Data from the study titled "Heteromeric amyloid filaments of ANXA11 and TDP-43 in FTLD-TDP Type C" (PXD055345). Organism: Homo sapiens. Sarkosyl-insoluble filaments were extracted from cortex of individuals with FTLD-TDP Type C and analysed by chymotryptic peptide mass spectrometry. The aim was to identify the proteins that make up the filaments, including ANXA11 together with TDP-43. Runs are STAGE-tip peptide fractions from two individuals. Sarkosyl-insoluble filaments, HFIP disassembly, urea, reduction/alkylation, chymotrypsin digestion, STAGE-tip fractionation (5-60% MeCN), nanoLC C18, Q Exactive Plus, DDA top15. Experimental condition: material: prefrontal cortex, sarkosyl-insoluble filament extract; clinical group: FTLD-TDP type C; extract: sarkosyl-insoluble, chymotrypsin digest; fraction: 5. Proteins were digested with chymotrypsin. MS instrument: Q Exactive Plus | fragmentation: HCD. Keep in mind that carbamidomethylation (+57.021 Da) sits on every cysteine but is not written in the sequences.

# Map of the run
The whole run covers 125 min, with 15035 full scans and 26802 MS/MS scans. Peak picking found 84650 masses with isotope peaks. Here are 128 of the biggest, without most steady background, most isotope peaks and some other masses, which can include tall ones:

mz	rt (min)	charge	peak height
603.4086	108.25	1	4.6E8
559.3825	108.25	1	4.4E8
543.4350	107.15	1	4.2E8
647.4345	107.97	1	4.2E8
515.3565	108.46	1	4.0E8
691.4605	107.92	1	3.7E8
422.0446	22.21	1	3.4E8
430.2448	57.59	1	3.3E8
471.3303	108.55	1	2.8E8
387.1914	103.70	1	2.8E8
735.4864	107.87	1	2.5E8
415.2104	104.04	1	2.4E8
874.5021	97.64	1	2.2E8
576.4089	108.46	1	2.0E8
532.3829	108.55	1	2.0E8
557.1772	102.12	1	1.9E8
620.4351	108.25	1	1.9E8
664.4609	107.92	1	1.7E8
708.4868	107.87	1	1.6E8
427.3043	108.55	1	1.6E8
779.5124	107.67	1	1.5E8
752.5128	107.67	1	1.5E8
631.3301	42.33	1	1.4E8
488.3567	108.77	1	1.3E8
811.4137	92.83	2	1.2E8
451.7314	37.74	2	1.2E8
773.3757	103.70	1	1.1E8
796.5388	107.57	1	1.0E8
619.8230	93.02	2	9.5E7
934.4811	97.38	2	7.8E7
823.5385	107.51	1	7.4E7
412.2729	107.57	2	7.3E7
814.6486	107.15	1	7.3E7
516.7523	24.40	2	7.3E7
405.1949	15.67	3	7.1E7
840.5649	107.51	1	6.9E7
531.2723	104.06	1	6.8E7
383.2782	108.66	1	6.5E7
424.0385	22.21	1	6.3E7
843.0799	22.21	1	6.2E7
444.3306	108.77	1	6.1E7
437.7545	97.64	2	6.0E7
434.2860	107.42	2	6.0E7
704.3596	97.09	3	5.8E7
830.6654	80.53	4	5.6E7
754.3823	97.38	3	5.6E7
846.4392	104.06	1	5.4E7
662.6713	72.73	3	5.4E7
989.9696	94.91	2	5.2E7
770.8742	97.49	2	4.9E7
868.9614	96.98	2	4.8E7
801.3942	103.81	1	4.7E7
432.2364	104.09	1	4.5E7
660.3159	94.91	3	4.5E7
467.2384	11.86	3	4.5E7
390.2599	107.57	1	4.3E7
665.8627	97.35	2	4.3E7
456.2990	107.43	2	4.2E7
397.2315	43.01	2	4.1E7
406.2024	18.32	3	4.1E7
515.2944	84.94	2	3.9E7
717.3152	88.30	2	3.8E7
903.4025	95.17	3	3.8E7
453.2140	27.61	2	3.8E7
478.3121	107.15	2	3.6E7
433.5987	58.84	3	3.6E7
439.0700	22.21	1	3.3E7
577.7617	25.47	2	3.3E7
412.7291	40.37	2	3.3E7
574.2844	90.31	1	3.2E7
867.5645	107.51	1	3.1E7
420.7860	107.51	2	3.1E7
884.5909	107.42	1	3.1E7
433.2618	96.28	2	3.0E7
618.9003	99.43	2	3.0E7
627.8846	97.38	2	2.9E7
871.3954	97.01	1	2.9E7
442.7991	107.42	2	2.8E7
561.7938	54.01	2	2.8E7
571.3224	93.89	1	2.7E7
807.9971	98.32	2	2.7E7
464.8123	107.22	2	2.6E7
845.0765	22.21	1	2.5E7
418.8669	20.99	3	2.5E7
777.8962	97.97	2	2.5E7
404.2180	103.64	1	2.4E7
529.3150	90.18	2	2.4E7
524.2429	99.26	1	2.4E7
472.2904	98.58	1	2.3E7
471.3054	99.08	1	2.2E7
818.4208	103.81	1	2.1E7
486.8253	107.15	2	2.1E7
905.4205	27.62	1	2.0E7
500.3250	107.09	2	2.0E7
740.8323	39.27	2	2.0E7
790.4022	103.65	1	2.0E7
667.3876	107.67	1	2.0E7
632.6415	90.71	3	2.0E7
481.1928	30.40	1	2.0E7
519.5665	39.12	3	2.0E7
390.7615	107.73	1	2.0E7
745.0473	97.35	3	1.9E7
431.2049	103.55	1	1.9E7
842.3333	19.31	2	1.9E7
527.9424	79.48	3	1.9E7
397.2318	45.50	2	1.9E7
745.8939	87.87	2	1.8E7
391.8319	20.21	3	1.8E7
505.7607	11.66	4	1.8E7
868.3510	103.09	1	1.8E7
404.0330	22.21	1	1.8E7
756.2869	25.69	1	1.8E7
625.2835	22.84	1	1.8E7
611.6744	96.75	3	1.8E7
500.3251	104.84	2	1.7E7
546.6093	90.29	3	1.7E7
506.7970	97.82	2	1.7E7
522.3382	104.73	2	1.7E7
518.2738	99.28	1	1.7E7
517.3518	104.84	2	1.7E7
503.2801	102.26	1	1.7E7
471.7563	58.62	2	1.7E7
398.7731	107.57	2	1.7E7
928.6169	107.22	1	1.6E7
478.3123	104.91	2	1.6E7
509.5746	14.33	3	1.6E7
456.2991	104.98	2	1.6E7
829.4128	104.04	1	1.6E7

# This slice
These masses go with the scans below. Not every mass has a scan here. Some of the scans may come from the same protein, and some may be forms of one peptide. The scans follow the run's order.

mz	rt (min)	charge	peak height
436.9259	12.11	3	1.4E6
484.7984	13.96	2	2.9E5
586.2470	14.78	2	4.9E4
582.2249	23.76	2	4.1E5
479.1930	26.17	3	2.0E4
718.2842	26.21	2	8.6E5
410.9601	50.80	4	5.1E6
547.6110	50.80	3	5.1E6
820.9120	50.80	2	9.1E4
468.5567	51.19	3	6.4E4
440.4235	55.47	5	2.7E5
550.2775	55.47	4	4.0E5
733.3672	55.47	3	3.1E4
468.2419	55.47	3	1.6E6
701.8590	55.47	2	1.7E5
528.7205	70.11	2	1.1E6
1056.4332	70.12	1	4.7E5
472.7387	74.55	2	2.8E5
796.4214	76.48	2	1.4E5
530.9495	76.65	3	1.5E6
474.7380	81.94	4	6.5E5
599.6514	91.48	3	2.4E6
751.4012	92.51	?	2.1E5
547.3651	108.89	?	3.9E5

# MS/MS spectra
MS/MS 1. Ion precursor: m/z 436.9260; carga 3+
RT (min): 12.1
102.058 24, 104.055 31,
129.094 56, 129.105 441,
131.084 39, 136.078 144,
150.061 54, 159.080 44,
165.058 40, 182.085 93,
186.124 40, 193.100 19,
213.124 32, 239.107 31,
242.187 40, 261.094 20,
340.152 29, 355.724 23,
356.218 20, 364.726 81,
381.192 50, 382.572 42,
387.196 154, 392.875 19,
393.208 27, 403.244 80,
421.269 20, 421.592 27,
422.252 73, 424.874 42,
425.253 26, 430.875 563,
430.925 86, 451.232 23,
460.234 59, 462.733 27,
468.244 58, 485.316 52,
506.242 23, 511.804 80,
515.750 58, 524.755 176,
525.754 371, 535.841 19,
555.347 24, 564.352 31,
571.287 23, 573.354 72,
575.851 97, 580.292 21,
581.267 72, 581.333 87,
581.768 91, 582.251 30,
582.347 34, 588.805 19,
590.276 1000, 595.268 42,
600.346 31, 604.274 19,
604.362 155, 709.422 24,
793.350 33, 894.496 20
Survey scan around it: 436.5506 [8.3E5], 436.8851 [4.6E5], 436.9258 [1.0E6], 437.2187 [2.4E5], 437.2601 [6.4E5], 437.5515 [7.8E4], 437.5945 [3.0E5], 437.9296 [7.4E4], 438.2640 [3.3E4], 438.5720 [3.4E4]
Candidate: TGKKNAKIKTGY (confidence 99%)
Protein: Non-selective voltage-gated ion channel VDAC1 (VDAC1, P21796)
Assignments:
ion	m/z
Y immonium	136.078
b2+	159.080
y1+	182.085
y2+	239.107
y3+	340.152
b7-H2O++	355.724
b7++	364.726
y11+++	403.244
b8++	421.269
p-H2O+++	430.925
y4+	468.244
b9++	485.316
y9++	511.804
b10++	535.841
b11-H2O++	555.347
b11++	564.352
y10++	575.851
y5+	581.333
b6-H2O+	582.347
b6+	600.346
y11++	604.362
y6+	709.422
y8+	894.496

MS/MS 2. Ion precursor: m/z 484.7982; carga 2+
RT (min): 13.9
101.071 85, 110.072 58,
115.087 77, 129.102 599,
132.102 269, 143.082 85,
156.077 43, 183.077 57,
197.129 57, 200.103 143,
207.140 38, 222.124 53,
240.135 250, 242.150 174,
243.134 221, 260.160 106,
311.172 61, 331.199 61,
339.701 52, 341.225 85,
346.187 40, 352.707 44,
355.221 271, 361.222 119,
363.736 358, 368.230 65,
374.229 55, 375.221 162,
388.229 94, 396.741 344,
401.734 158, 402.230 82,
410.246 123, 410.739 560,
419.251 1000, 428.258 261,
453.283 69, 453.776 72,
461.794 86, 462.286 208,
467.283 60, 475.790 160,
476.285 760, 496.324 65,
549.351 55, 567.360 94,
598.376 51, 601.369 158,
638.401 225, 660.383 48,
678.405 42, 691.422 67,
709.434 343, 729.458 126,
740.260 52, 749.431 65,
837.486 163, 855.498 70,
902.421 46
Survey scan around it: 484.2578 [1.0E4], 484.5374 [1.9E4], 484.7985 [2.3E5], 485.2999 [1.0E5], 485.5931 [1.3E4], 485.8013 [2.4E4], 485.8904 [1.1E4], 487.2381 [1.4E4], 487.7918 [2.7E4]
Candidate: [-17.0265]-QKKKAAAQL (confidence 99%)
Protein: Septin-11 (SEPTIN11, Q9NVA2)
Assignments:
ion	m/z
Q immonium	101.071
int(AA-CO)	115.087
y1+	132.102
int(AA)	143.082
int(AQ)	200.103
b2-H2O+	222.124
b2+	240.135
y2-H2O+	242.150
y2-NH3+	243.134
y2+	260.160
y3+	331.199
b7++	355.221
b3+	368.230
y4+	402.230
b8-H2O++	410.246
b8-NH3++	410.739
b8++	419.251
p-H2O++	475.790
p-NH3++	476.285
b4+	496.324
b5-H2O+	549.351
b5+	567.360
y6+	601.369
b6+	638.401
b7-H2O+	691.422
b7+	709.434
y7+	729.458
b8+	837.486

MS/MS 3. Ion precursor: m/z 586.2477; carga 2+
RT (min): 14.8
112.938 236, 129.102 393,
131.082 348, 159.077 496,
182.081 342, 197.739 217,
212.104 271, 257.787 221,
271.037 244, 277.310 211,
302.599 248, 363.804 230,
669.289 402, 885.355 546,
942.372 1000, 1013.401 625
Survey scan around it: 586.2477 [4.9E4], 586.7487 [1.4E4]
Candidate: ASAGSESRDEY (confidence 99%)
Protein: Choline dehydrogenase, mitochondrial (CHDH, Q8NE62)
Assignments:
ion	m/z
a2+	131.082
b2+	159.077
y1+	182.081
b3-H2O+	212.104
y5+	669.289
y7+	885.355
y8+	942.372
y9+	1013.401

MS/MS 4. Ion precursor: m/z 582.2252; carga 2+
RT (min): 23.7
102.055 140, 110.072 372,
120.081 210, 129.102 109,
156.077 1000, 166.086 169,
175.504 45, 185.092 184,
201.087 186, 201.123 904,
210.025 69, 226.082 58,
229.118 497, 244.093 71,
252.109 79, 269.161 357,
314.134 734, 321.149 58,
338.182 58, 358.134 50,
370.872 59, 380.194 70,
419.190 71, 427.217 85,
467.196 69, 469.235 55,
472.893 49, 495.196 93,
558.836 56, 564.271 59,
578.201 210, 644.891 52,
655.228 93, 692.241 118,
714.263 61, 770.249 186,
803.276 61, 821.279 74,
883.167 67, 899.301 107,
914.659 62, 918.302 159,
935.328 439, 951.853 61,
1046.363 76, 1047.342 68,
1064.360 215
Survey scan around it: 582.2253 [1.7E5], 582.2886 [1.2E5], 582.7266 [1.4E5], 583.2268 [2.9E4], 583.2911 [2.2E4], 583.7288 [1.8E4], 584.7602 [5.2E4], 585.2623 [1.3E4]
Candidate: VENENHCDF (confidence 99%)
Protein: Septin-11 (SEPTIN11, Q9NVA2) (or a close relative)
Assignments:
ion	m/z
E immonium	102.055
H immonium	110.072
F immonium	120.081
y1+	166.086
a2+	201.123
int(EN-H2O)	226.082
b2+	229.118
int(EN)	244.093
int(NH)	252.109
int(NEN)	358.134
int(NENH)	495.196
y4+	578.201
y5+	692.241
y6-H2O+	803.276
y6+	821.279
y7-NH3+	918.302
y7+	935.328
y8-H2O+	1046.363
y8-NH3+	1047.342
y8+	1064.360

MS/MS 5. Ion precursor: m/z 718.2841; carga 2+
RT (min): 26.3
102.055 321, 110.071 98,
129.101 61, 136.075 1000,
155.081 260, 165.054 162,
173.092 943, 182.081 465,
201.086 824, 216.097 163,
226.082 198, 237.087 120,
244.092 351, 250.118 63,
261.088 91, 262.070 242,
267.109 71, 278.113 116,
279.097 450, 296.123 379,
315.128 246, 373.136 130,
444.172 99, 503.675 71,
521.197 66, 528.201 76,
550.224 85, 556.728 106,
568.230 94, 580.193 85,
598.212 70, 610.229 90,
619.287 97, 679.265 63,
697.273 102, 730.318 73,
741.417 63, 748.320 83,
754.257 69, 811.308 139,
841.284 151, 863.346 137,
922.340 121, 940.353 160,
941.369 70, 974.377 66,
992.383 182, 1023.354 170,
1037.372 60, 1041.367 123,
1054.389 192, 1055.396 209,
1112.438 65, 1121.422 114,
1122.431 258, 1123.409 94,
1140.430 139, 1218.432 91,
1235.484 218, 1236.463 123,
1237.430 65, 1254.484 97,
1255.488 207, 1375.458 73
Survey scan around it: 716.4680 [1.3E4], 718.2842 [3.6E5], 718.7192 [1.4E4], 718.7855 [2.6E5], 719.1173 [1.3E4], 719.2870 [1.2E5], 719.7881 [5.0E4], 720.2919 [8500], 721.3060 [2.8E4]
Candidate: AENEEDEHSVNY (confidence 99%)
Protein: Rho GDP-dissociation inhibitor 1 (ARHGDIA, P52565)
Assignments:
ion	m/z
E immonium	102.055
H immonium	110.071
Y immonium	136.075
a2+	173.092
y1+	182.081
b2+	201.086
int(EN-CO)	216.097
int(EN-H2O)	226.082
int(EN)	244.092
int(EH)	267.109
y2-H2O+	278.113
y2-NH3+	279.097
y2+	296.123
b3+	315.128
int(ENE)	373.136
b4+	444.172
b9++	521.197
y5+	619.287
y6-H2O+	730.318
y6+	748.320
y7+	863.346
y8-H2O+	974.377
y8+	992.383
b9-H2O+	1023.354
b9+	1041.367
a10+	1112.438
y9+	1121.422
b10-H2O+	1122.431
b10-NH3+	1123.409
b10+	1140.430
y10-NH3+	1218.432
y10+	1235.484
b11-H2O+	1236.463
b11+	1254.484

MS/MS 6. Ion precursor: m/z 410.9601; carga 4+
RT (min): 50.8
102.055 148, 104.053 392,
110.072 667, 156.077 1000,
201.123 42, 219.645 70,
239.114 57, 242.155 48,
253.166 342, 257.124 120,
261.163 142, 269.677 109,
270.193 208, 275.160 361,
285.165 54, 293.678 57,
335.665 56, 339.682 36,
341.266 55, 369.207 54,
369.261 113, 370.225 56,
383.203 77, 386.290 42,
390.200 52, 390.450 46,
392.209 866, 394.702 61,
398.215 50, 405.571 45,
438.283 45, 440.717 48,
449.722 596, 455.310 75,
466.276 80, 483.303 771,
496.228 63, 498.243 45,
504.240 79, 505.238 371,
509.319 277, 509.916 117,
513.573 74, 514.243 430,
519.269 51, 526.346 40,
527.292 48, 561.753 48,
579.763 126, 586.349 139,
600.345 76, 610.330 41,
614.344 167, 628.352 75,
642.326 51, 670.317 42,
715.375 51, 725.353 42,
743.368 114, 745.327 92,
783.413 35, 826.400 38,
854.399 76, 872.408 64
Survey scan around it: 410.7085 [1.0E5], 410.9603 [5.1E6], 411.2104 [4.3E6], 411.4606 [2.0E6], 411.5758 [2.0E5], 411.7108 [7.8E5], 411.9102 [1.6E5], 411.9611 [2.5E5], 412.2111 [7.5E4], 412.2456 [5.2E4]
Candidate: IRVNMEDLREQTH (confidence 99%)
Protein: Septin-11 (SEPTIN11, Q9NVA2) (or a close relative)
Assignments:
ion	m/z
E immonium	102.055
M immonium	104.053
H immonium	110.072
y1+	156.077
y2-H2O+	239.114
b4++	242.155
b2-NH3+	253.166
y2+	257.124
b2+	270.193
y5++	335.665
a3+	341.266
b3+	369.261
y6-H2O++	383.203
y6++	392.209
y7-H2O++	440.717
y7++	449.722
a4+	455.310
b4-NH3+	466.276
b4+	483.303
y8-H2O++	505.238
y12+++	509.916
y8++	514.243
int(LREQ)	527.292
y9++	579.763
a5+	586.349
b5+	614.344
y6+	783.413

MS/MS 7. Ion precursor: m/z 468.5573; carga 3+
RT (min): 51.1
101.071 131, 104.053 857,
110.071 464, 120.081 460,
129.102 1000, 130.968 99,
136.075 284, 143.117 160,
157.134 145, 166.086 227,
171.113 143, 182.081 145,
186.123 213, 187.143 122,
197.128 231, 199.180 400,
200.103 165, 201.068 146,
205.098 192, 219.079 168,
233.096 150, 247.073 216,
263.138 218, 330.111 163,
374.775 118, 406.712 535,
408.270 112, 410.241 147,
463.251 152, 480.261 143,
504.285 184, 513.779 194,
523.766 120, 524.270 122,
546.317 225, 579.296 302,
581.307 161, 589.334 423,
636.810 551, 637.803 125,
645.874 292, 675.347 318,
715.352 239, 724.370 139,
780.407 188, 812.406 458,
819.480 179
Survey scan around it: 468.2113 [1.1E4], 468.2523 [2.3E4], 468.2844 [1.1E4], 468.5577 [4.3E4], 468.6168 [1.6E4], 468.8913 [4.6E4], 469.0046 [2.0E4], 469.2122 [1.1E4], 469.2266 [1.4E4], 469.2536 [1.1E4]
Candidate: MDMTIHEGKRW (confidence 99%)
Protein: Choline dehydrogenase, mitochondrial (CHDH, Q8NE62)
Assignments:
ion	m/z
M immonium	104.053
H immonium	110.071
y1+	205.098
a2+	219.079
b2+	247.073
y6++	406.712
y7++	463.251
y8++	513.779
y4+	546.317
y9++	579.296
y10++	636.810
y5+	675.347
y6+	812.406

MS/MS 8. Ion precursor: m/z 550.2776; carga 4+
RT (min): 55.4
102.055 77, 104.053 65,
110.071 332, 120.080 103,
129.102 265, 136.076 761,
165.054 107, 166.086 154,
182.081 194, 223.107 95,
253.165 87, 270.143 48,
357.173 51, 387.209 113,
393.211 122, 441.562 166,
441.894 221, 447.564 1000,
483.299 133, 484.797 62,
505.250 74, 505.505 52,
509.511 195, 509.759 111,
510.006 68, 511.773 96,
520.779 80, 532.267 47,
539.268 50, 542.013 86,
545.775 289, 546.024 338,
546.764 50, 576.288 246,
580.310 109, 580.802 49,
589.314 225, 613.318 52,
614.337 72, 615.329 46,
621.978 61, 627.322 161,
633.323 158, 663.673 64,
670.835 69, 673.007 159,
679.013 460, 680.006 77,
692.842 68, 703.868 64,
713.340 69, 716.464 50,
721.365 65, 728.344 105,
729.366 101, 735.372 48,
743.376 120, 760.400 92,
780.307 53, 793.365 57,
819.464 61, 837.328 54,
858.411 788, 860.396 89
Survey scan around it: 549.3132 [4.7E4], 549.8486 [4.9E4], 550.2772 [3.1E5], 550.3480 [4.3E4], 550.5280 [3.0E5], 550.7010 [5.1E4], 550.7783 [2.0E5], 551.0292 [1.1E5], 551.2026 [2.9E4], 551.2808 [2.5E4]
Against scan 6, this peptide measures about 557.27 Da heavier. Recurring here: scan 6's b4+ and b5+. Shifted by that mass, divided by the ion's charge: scan 6's y1+ to 713.340 (y5+ here), y6++ to 670.835 (y10++ here), y7++ to 728.344 (y11++ here).
Candidate: IRVNMEDLREQTHTRHY (confidence 99%)
Protein: Septin-11 (SEPTIN11, Q9NVA2) (or a close relative)
Assignments:
ion	m/z
E immonium	102.055
M immonium	104.053
H immonium	110.071
Y immonium	136.076
y1+	182.081
b2-NH3+	253.165
y5++	357.173
y10+++	447.564
b4+	483.299
int(HTRH)	532.267
p-H2O++++	545.775
p-NH3++++	546.024
y4+	576.288
b5+	614.337
b15+++	627.322
y10++	670.835
b16+++	673.007
b11++	692.842
y5+	713.340
y11++	728.344
b6+	743.376
b7+	858.411

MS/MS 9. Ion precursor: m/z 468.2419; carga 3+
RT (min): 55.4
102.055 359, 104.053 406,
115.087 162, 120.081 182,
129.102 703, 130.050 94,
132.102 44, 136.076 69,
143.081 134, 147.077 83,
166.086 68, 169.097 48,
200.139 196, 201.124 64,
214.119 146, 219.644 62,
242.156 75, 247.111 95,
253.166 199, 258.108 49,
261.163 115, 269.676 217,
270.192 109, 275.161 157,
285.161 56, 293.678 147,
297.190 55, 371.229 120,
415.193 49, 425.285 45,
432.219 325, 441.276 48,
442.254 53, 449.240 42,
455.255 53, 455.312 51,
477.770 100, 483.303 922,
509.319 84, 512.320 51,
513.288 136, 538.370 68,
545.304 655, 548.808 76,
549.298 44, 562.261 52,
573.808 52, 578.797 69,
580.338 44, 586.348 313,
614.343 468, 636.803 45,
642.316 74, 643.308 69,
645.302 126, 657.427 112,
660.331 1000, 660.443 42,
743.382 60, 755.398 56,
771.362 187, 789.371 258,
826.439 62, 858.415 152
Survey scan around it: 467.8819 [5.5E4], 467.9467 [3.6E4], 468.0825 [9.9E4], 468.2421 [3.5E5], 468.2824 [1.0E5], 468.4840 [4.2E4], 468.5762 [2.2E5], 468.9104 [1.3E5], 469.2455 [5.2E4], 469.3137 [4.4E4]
Relative to scan 6, the neutral mass is about 238.11 Da lighter. Shared peaks include that scan's b2+, b4+, b4++ and b5+. Shifted by that mass: scan 6's y6+ to 545.304 (y4+ here).
Candidate: IRVNMEDLREQ (confidence 99%)
Protein: Septin-11 (SEPTIN11, Q9NVA2) (or a close relative)
Assignments:
ion	m/z
E immonium	102.055
M immonium	104.053
y1-NH3+	130.050
y1+	147.077
int(VN)	214.119
b4++	242.156
b2-NH3+	253.166
y2-H2O+	258.108
b2+	270.192
y3-NH3+	415.193
y3+	432.219
a4+	455.312
b4+	483.303
y4+	545.304
a5+	586.348
b5+	614.343
y10-NH3++	636.803
y5-H2O+	642.316
y5-NH3+	643.308
y5+	660.331
b6+	743.382
y6-H2O+	771.362
y6+	789.371
b7+	858.415

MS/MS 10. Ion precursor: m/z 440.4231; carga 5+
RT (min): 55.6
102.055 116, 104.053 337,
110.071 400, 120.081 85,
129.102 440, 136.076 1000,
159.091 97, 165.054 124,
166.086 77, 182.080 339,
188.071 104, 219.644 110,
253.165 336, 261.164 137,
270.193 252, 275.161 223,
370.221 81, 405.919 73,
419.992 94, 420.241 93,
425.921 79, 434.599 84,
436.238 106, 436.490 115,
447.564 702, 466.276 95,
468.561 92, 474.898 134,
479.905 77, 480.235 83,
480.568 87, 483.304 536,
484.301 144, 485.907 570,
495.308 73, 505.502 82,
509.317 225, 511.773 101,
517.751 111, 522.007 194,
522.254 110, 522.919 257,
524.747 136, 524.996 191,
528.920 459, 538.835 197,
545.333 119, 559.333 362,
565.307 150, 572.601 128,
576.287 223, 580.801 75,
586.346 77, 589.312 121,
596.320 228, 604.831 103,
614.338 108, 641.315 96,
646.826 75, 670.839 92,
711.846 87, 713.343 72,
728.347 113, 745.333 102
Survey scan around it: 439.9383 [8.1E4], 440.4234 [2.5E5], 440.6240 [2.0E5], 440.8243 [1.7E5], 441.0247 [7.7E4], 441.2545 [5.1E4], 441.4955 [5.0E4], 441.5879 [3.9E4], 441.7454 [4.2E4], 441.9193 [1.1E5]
Same neutral mass as scan 8, in a different charge state and at about the same time. The peaks in common include that scan's b4+, b5+, y1+, y4+, y5+, y10++, y10+++ and y11++.
Candidate: IRVNMEDLREQTHTRHY (confidence 99%)
Protein: Septin-11 (SEPTIN11, Q9NVA2) (or a close relative)
Assignments:
ion	m/z
E immonium	102.055
M immonium	104.053
H immonium	110.071
Y immonium	136.076
y1+	182.080
b2-NH3+	253.165
b2+	270.193
int(RVN)	370.221
y10+++	447.564
b4-NH3+	466.276
b4+	483.304
y11+++	485.907
y12+++	528.920
y13+++	572.601
y4+	576.287
a5+	586.346
b5+	614.338
y10++	670.839
y5+	713.343
y11++	728.347

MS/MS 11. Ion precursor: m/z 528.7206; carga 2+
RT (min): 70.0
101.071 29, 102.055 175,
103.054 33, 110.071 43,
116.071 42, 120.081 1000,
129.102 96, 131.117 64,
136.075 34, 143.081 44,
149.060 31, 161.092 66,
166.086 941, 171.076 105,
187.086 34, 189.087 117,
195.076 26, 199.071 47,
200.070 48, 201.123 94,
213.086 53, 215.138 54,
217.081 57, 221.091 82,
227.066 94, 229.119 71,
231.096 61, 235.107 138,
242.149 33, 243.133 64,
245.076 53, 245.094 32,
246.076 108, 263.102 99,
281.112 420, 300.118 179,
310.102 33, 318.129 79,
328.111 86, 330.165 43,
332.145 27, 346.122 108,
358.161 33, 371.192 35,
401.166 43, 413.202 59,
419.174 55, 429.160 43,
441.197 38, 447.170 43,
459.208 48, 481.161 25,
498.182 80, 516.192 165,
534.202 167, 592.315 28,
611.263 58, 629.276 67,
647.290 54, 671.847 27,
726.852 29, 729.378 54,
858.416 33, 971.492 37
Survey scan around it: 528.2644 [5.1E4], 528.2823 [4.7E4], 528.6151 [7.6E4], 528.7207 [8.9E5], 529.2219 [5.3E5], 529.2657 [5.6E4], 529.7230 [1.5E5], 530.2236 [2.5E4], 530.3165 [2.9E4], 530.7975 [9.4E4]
Candidate: STETDIEDF (confidence 99%)
Protein: Choline dehydrogenase, mitochondrial (CHDH, Q8NE62)
Assignments:
ion	m/z
E immonium	102.055
F immonium	120.081
a2+	161.092
y1+	166.086
b2-H2O+	171.076
b2+	189.087
int(TD-H2O)	199.071
int(DI-CO)	201.123
int(TE-H2O)	213.086
int(IE-CO)	215.138
int(TD)	217.081
int(ED-H2O)	227.066
int(DI)	229.119
int(TE)	231.096
int(IE)	243.133
int(ED)	245.076
y2-H2O+	263.102
y2+	281.112
b3-H2O+	300.118
b3+	318.129
int(ETD-H2O)	328.111
int(TDI)	330.165
int(TET)	332.145
int(ETD)	346.122
int(DIE)	358.161
b4-H2O+	401.166
b4+	419.174
int(TETD)	447.170
int(ETDI)	459.208
b5-H2O+	516.192
b5+	534.202
b6-H2O+	629.276
b6+	647.290

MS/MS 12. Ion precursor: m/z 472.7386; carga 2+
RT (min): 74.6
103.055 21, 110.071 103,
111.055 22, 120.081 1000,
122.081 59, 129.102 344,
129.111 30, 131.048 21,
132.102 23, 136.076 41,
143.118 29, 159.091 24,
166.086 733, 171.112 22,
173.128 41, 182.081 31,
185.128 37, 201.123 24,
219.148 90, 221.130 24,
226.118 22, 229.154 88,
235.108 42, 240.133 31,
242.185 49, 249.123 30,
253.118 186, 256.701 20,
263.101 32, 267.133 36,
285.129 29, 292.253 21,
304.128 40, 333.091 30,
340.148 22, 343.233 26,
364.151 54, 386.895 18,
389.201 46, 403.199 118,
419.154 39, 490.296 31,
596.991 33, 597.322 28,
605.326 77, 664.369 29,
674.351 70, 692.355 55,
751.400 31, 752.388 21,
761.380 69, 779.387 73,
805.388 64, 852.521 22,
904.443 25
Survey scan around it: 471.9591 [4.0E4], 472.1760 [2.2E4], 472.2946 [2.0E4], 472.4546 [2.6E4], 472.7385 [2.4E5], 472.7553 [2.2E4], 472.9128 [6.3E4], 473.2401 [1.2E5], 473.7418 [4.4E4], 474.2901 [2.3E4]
Candidate: KLTFDSSF (confidence 99%)
Protein: Non-selective voltage-gated ion channel VDAC1 (VDAC1, P21796)
Assignments:
ion	m/z
F immonium	120.081
y1+	166.086
y2-H2O+	235.108
b2+	242.185
int(TF)	249.123
y2+	253.118
int(FD)	263.101
y3+	340.148
b3+	343.233
int(TFD)	364.151
b4+	490.296
b5+	605.326
b6-H2O+	674.351
b6+	692.355
b7-H2O+	761.380
b7+	779.387

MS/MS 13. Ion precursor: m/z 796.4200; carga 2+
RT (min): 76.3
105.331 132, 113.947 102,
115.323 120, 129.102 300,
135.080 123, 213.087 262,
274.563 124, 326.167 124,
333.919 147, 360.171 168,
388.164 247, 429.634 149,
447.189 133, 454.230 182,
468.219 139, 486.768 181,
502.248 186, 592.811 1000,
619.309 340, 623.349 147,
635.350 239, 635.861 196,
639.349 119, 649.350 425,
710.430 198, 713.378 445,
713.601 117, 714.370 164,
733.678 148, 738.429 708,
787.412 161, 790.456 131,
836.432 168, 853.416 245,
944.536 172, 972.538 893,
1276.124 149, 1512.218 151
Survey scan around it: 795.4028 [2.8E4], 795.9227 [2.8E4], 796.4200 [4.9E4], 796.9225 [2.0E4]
Candidate: IRSQPGVPHPDIQF picked at isotope +1 (confidence 90%)
Protein: Choline dehydrogenase, mitochondrial (CHDH, Q8NE62)
Assignments:
ion	m/z
int(PD)	213.087
int(PDI)	326.167
int(PDIQ)	454.230
b9++	486.768
b11++	592.811
y5+	619.309
b6+	639.349
b12++	649.350
a7+	710.430
b13++	713.378
b7+	738.429
p-NH3++	787.412
y7+	853.416
a9+	944.536
b9+	972.538

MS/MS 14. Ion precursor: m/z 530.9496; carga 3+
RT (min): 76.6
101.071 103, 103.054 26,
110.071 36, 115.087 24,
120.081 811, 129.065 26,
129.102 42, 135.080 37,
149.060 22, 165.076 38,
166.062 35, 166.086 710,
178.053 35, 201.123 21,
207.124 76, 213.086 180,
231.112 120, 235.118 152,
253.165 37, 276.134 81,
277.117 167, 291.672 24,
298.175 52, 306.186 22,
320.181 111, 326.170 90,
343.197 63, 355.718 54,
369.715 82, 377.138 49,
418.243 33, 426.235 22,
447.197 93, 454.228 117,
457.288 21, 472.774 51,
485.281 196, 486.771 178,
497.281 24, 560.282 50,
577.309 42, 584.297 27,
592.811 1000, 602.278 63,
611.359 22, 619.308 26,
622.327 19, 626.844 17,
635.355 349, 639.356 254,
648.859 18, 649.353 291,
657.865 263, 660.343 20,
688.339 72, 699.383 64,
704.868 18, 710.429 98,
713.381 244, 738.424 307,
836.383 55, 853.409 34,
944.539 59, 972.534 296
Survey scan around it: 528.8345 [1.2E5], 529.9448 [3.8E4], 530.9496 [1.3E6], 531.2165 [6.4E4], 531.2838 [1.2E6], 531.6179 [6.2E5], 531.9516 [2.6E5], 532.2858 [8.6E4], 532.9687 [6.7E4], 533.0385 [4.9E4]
Candidate: IRSQPGVPHPDIQF (confidence 99%)
Protein: Choline dehydrogenase, mitochondrial (CHDH, Q8NE62)
Assignments:
ion	m/z
Q immonium	101.071
H immonium	110.071
F immonium	120.081
y1+	166.086
int(PH-CO)	207.124
int(PD)	213.086
int(PH)	235.118
b2-NH3+	253.165
y2-H2O+	276.134
y2-NH3+	277.117
b5++	291.672
b6++	320.181
int(PDI)	326.170
b7++	369.715
b8++	418.243
int(PHPD)	447.197
int(PDIQ)	454.228
a4+	457.288
b4+	485.281
b9++	486.771
int(PHPDI)	560.282
b11-NH3++	584.297
b11++	592.811
y5-NH3+	602.278
a6+	611.359
y5+	619.308
b6-NH3+	622.327
b6+	639.356
b12++	649.353
int(PHPDIQ)	688.339
b13-NH3++	704.868
a7+	710.429
b13++	713.381
b7+	738.424
a9+	944.539
b9+	972.534

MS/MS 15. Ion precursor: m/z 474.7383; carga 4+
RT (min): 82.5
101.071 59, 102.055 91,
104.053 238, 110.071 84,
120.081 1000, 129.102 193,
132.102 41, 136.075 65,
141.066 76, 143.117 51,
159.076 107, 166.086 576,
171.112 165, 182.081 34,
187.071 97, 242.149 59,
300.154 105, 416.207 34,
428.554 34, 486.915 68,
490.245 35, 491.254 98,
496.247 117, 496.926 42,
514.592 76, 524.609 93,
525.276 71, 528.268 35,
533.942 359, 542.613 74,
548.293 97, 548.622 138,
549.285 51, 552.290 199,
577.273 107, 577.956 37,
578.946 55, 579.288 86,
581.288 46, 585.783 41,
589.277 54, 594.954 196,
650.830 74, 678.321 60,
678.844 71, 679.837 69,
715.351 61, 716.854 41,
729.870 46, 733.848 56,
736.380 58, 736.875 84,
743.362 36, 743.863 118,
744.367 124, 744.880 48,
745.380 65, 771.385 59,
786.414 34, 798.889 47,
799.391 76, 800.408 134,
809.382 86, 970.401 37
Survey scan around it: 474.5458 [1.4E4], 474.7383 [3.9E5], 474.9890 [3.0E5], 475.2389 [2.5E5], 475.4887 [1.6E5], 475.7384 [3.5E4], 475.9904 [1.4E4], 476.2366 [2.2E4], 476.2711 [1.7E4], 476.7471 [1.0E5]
Candidate: LGELQKKEEEMRQMF (confidence 99%)
Protein: Septin-11 (SEPTIN11, Q9NVA2) (or a close relative)
Assignments:
ion	m/z
Q immonium	101.071
E immonium	102.055
M immonium	104.053
F immonium	120.081
a2+	143.117
int(GE-CO)	159.076
y1+	166.086
b2+	171.112
int(GE)	187.071
int(LQ)	242.149
b3+	300.154
int(MRQ)	416.207
b12+++	491.254
b13+++	533.942
y4+	581.288
y14+++	594.954
y10++	678.321
y11-NH3++	733.848
b12++	736.380
y12++	798.889
y12++ iso1	799.391
b13++	800.408
y7+	970.401

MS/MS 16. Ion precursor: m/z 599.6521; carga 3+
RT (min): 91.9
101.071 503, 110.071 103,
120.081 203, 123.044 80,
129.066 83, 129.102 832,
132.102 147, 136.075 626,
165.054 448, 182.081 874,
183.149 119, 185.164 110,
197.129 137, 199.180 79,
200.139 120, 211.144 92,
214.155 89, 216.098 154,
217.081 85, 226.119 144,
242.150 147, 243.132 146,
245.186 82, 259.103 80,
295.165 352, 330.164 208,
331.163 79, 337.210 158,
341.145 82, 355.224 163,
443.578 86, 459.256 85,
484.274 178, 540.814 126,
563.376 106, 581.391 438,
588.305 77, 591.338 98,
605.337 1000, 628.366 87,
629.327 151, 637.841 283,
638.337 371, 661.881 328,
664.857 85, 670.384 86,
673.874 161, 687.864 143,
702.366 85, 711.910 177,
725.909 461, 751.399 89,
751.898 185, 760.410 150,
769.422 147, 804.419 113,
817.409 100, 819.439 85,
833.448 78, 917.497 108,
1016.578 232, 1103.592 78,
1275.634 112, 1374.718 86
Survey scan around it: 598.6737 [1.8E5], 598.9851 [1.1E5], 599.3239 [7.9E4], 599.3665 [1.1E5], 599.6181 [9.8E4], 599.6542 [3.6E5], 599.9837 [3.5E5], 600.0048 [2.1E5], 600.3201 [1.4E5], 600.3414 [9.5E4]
Candidate: unknown

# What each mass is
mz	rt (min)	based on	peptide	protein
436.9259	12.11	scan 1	TGKKNAKIKTGY	VDAC1
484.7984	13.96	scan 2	[-17.0265]-QKKKAAAQL	SEPTIN11
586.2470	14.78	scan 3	ASAGSESRDEY	CHDH
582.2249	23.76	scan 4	VENENHCDF	SEPTIN11 (or a close relative)
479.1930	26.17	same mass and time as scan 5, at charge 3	AENEEDEHSVNY	ARHGDIA
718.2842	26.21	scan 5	AENEEDEHSVNY	ARHGDIA
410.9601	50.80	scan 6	IRVNMEDLREQTH	SEPTIN11 (or a close relative)
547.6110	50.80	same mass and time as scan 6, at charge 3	IRVNMEDLREQTH	SEPTIN11 (or a close relative)
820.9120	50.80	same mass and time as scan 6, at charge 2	IRVNMEDLREQTH	SEPTIN11 (or a close relative)
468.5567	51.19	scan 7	MDMTIHEGKRW	CHDH
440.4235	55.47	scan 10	IRVNMEDLREQTHTRHY	SEPTIN11 (or a close relative)
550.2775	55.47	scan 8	IRVNMEDLREQTHTRHY	SEPTIN11 (or a close relative)
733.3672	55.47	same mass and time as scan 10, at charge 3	IRVNMEDLREQTHTRHY	SEPTIN11 (or a close relative)
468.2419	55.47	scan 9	IRVNMEDLREQ	SEPTIN11 (or a close relative)
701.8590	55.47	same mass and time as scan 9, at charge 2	IRVNMEDLREQ	SEPTIN11 (or a close relative)
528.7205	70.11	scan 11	STETDIEDF	CHDH
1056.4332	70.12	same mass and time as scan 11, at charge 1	STETDIEDF	CHDH
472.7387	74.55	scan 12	KLTFDSSF	VDAC1
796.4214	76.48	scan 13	IRSQPGVPHPDIQF picked at isotope +1	CHDH
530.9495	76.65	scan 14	IRSQPGVPHPDIQF	CHDH
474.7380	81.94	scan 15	LGELQKKEEEMRQMF	SEPTIN11 (or a close relative)
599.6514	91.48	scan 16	no label	-
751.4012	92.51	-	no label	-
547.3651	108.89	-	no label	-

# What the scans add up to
- Scans 1 and 12: 2 peptides of Non-selective voltage-gated ion channel VDAC1 (VDAC1, P21796). These scans cover residues 96-103 and 107-118 of its 283 residues.
- Scans 2, 4, 6, 8, 9, 10 and 15: 6 peptides of Septin-11 (SEPTIN11, Q9NVA2). These scans cover residues 262-270, 278-294, 331-345 and 396-404 of its 429 residues. 5 of the peptides could also come from a close relative.
- Scans 3, 7, 11, 13 and 14: 4 peptides of Choline dehydrogenase, mitochondrial (CHDH, Q8NE62). These scans cover residues 31-41, 228-238, 387-400 and 454-462 of its 594 residues.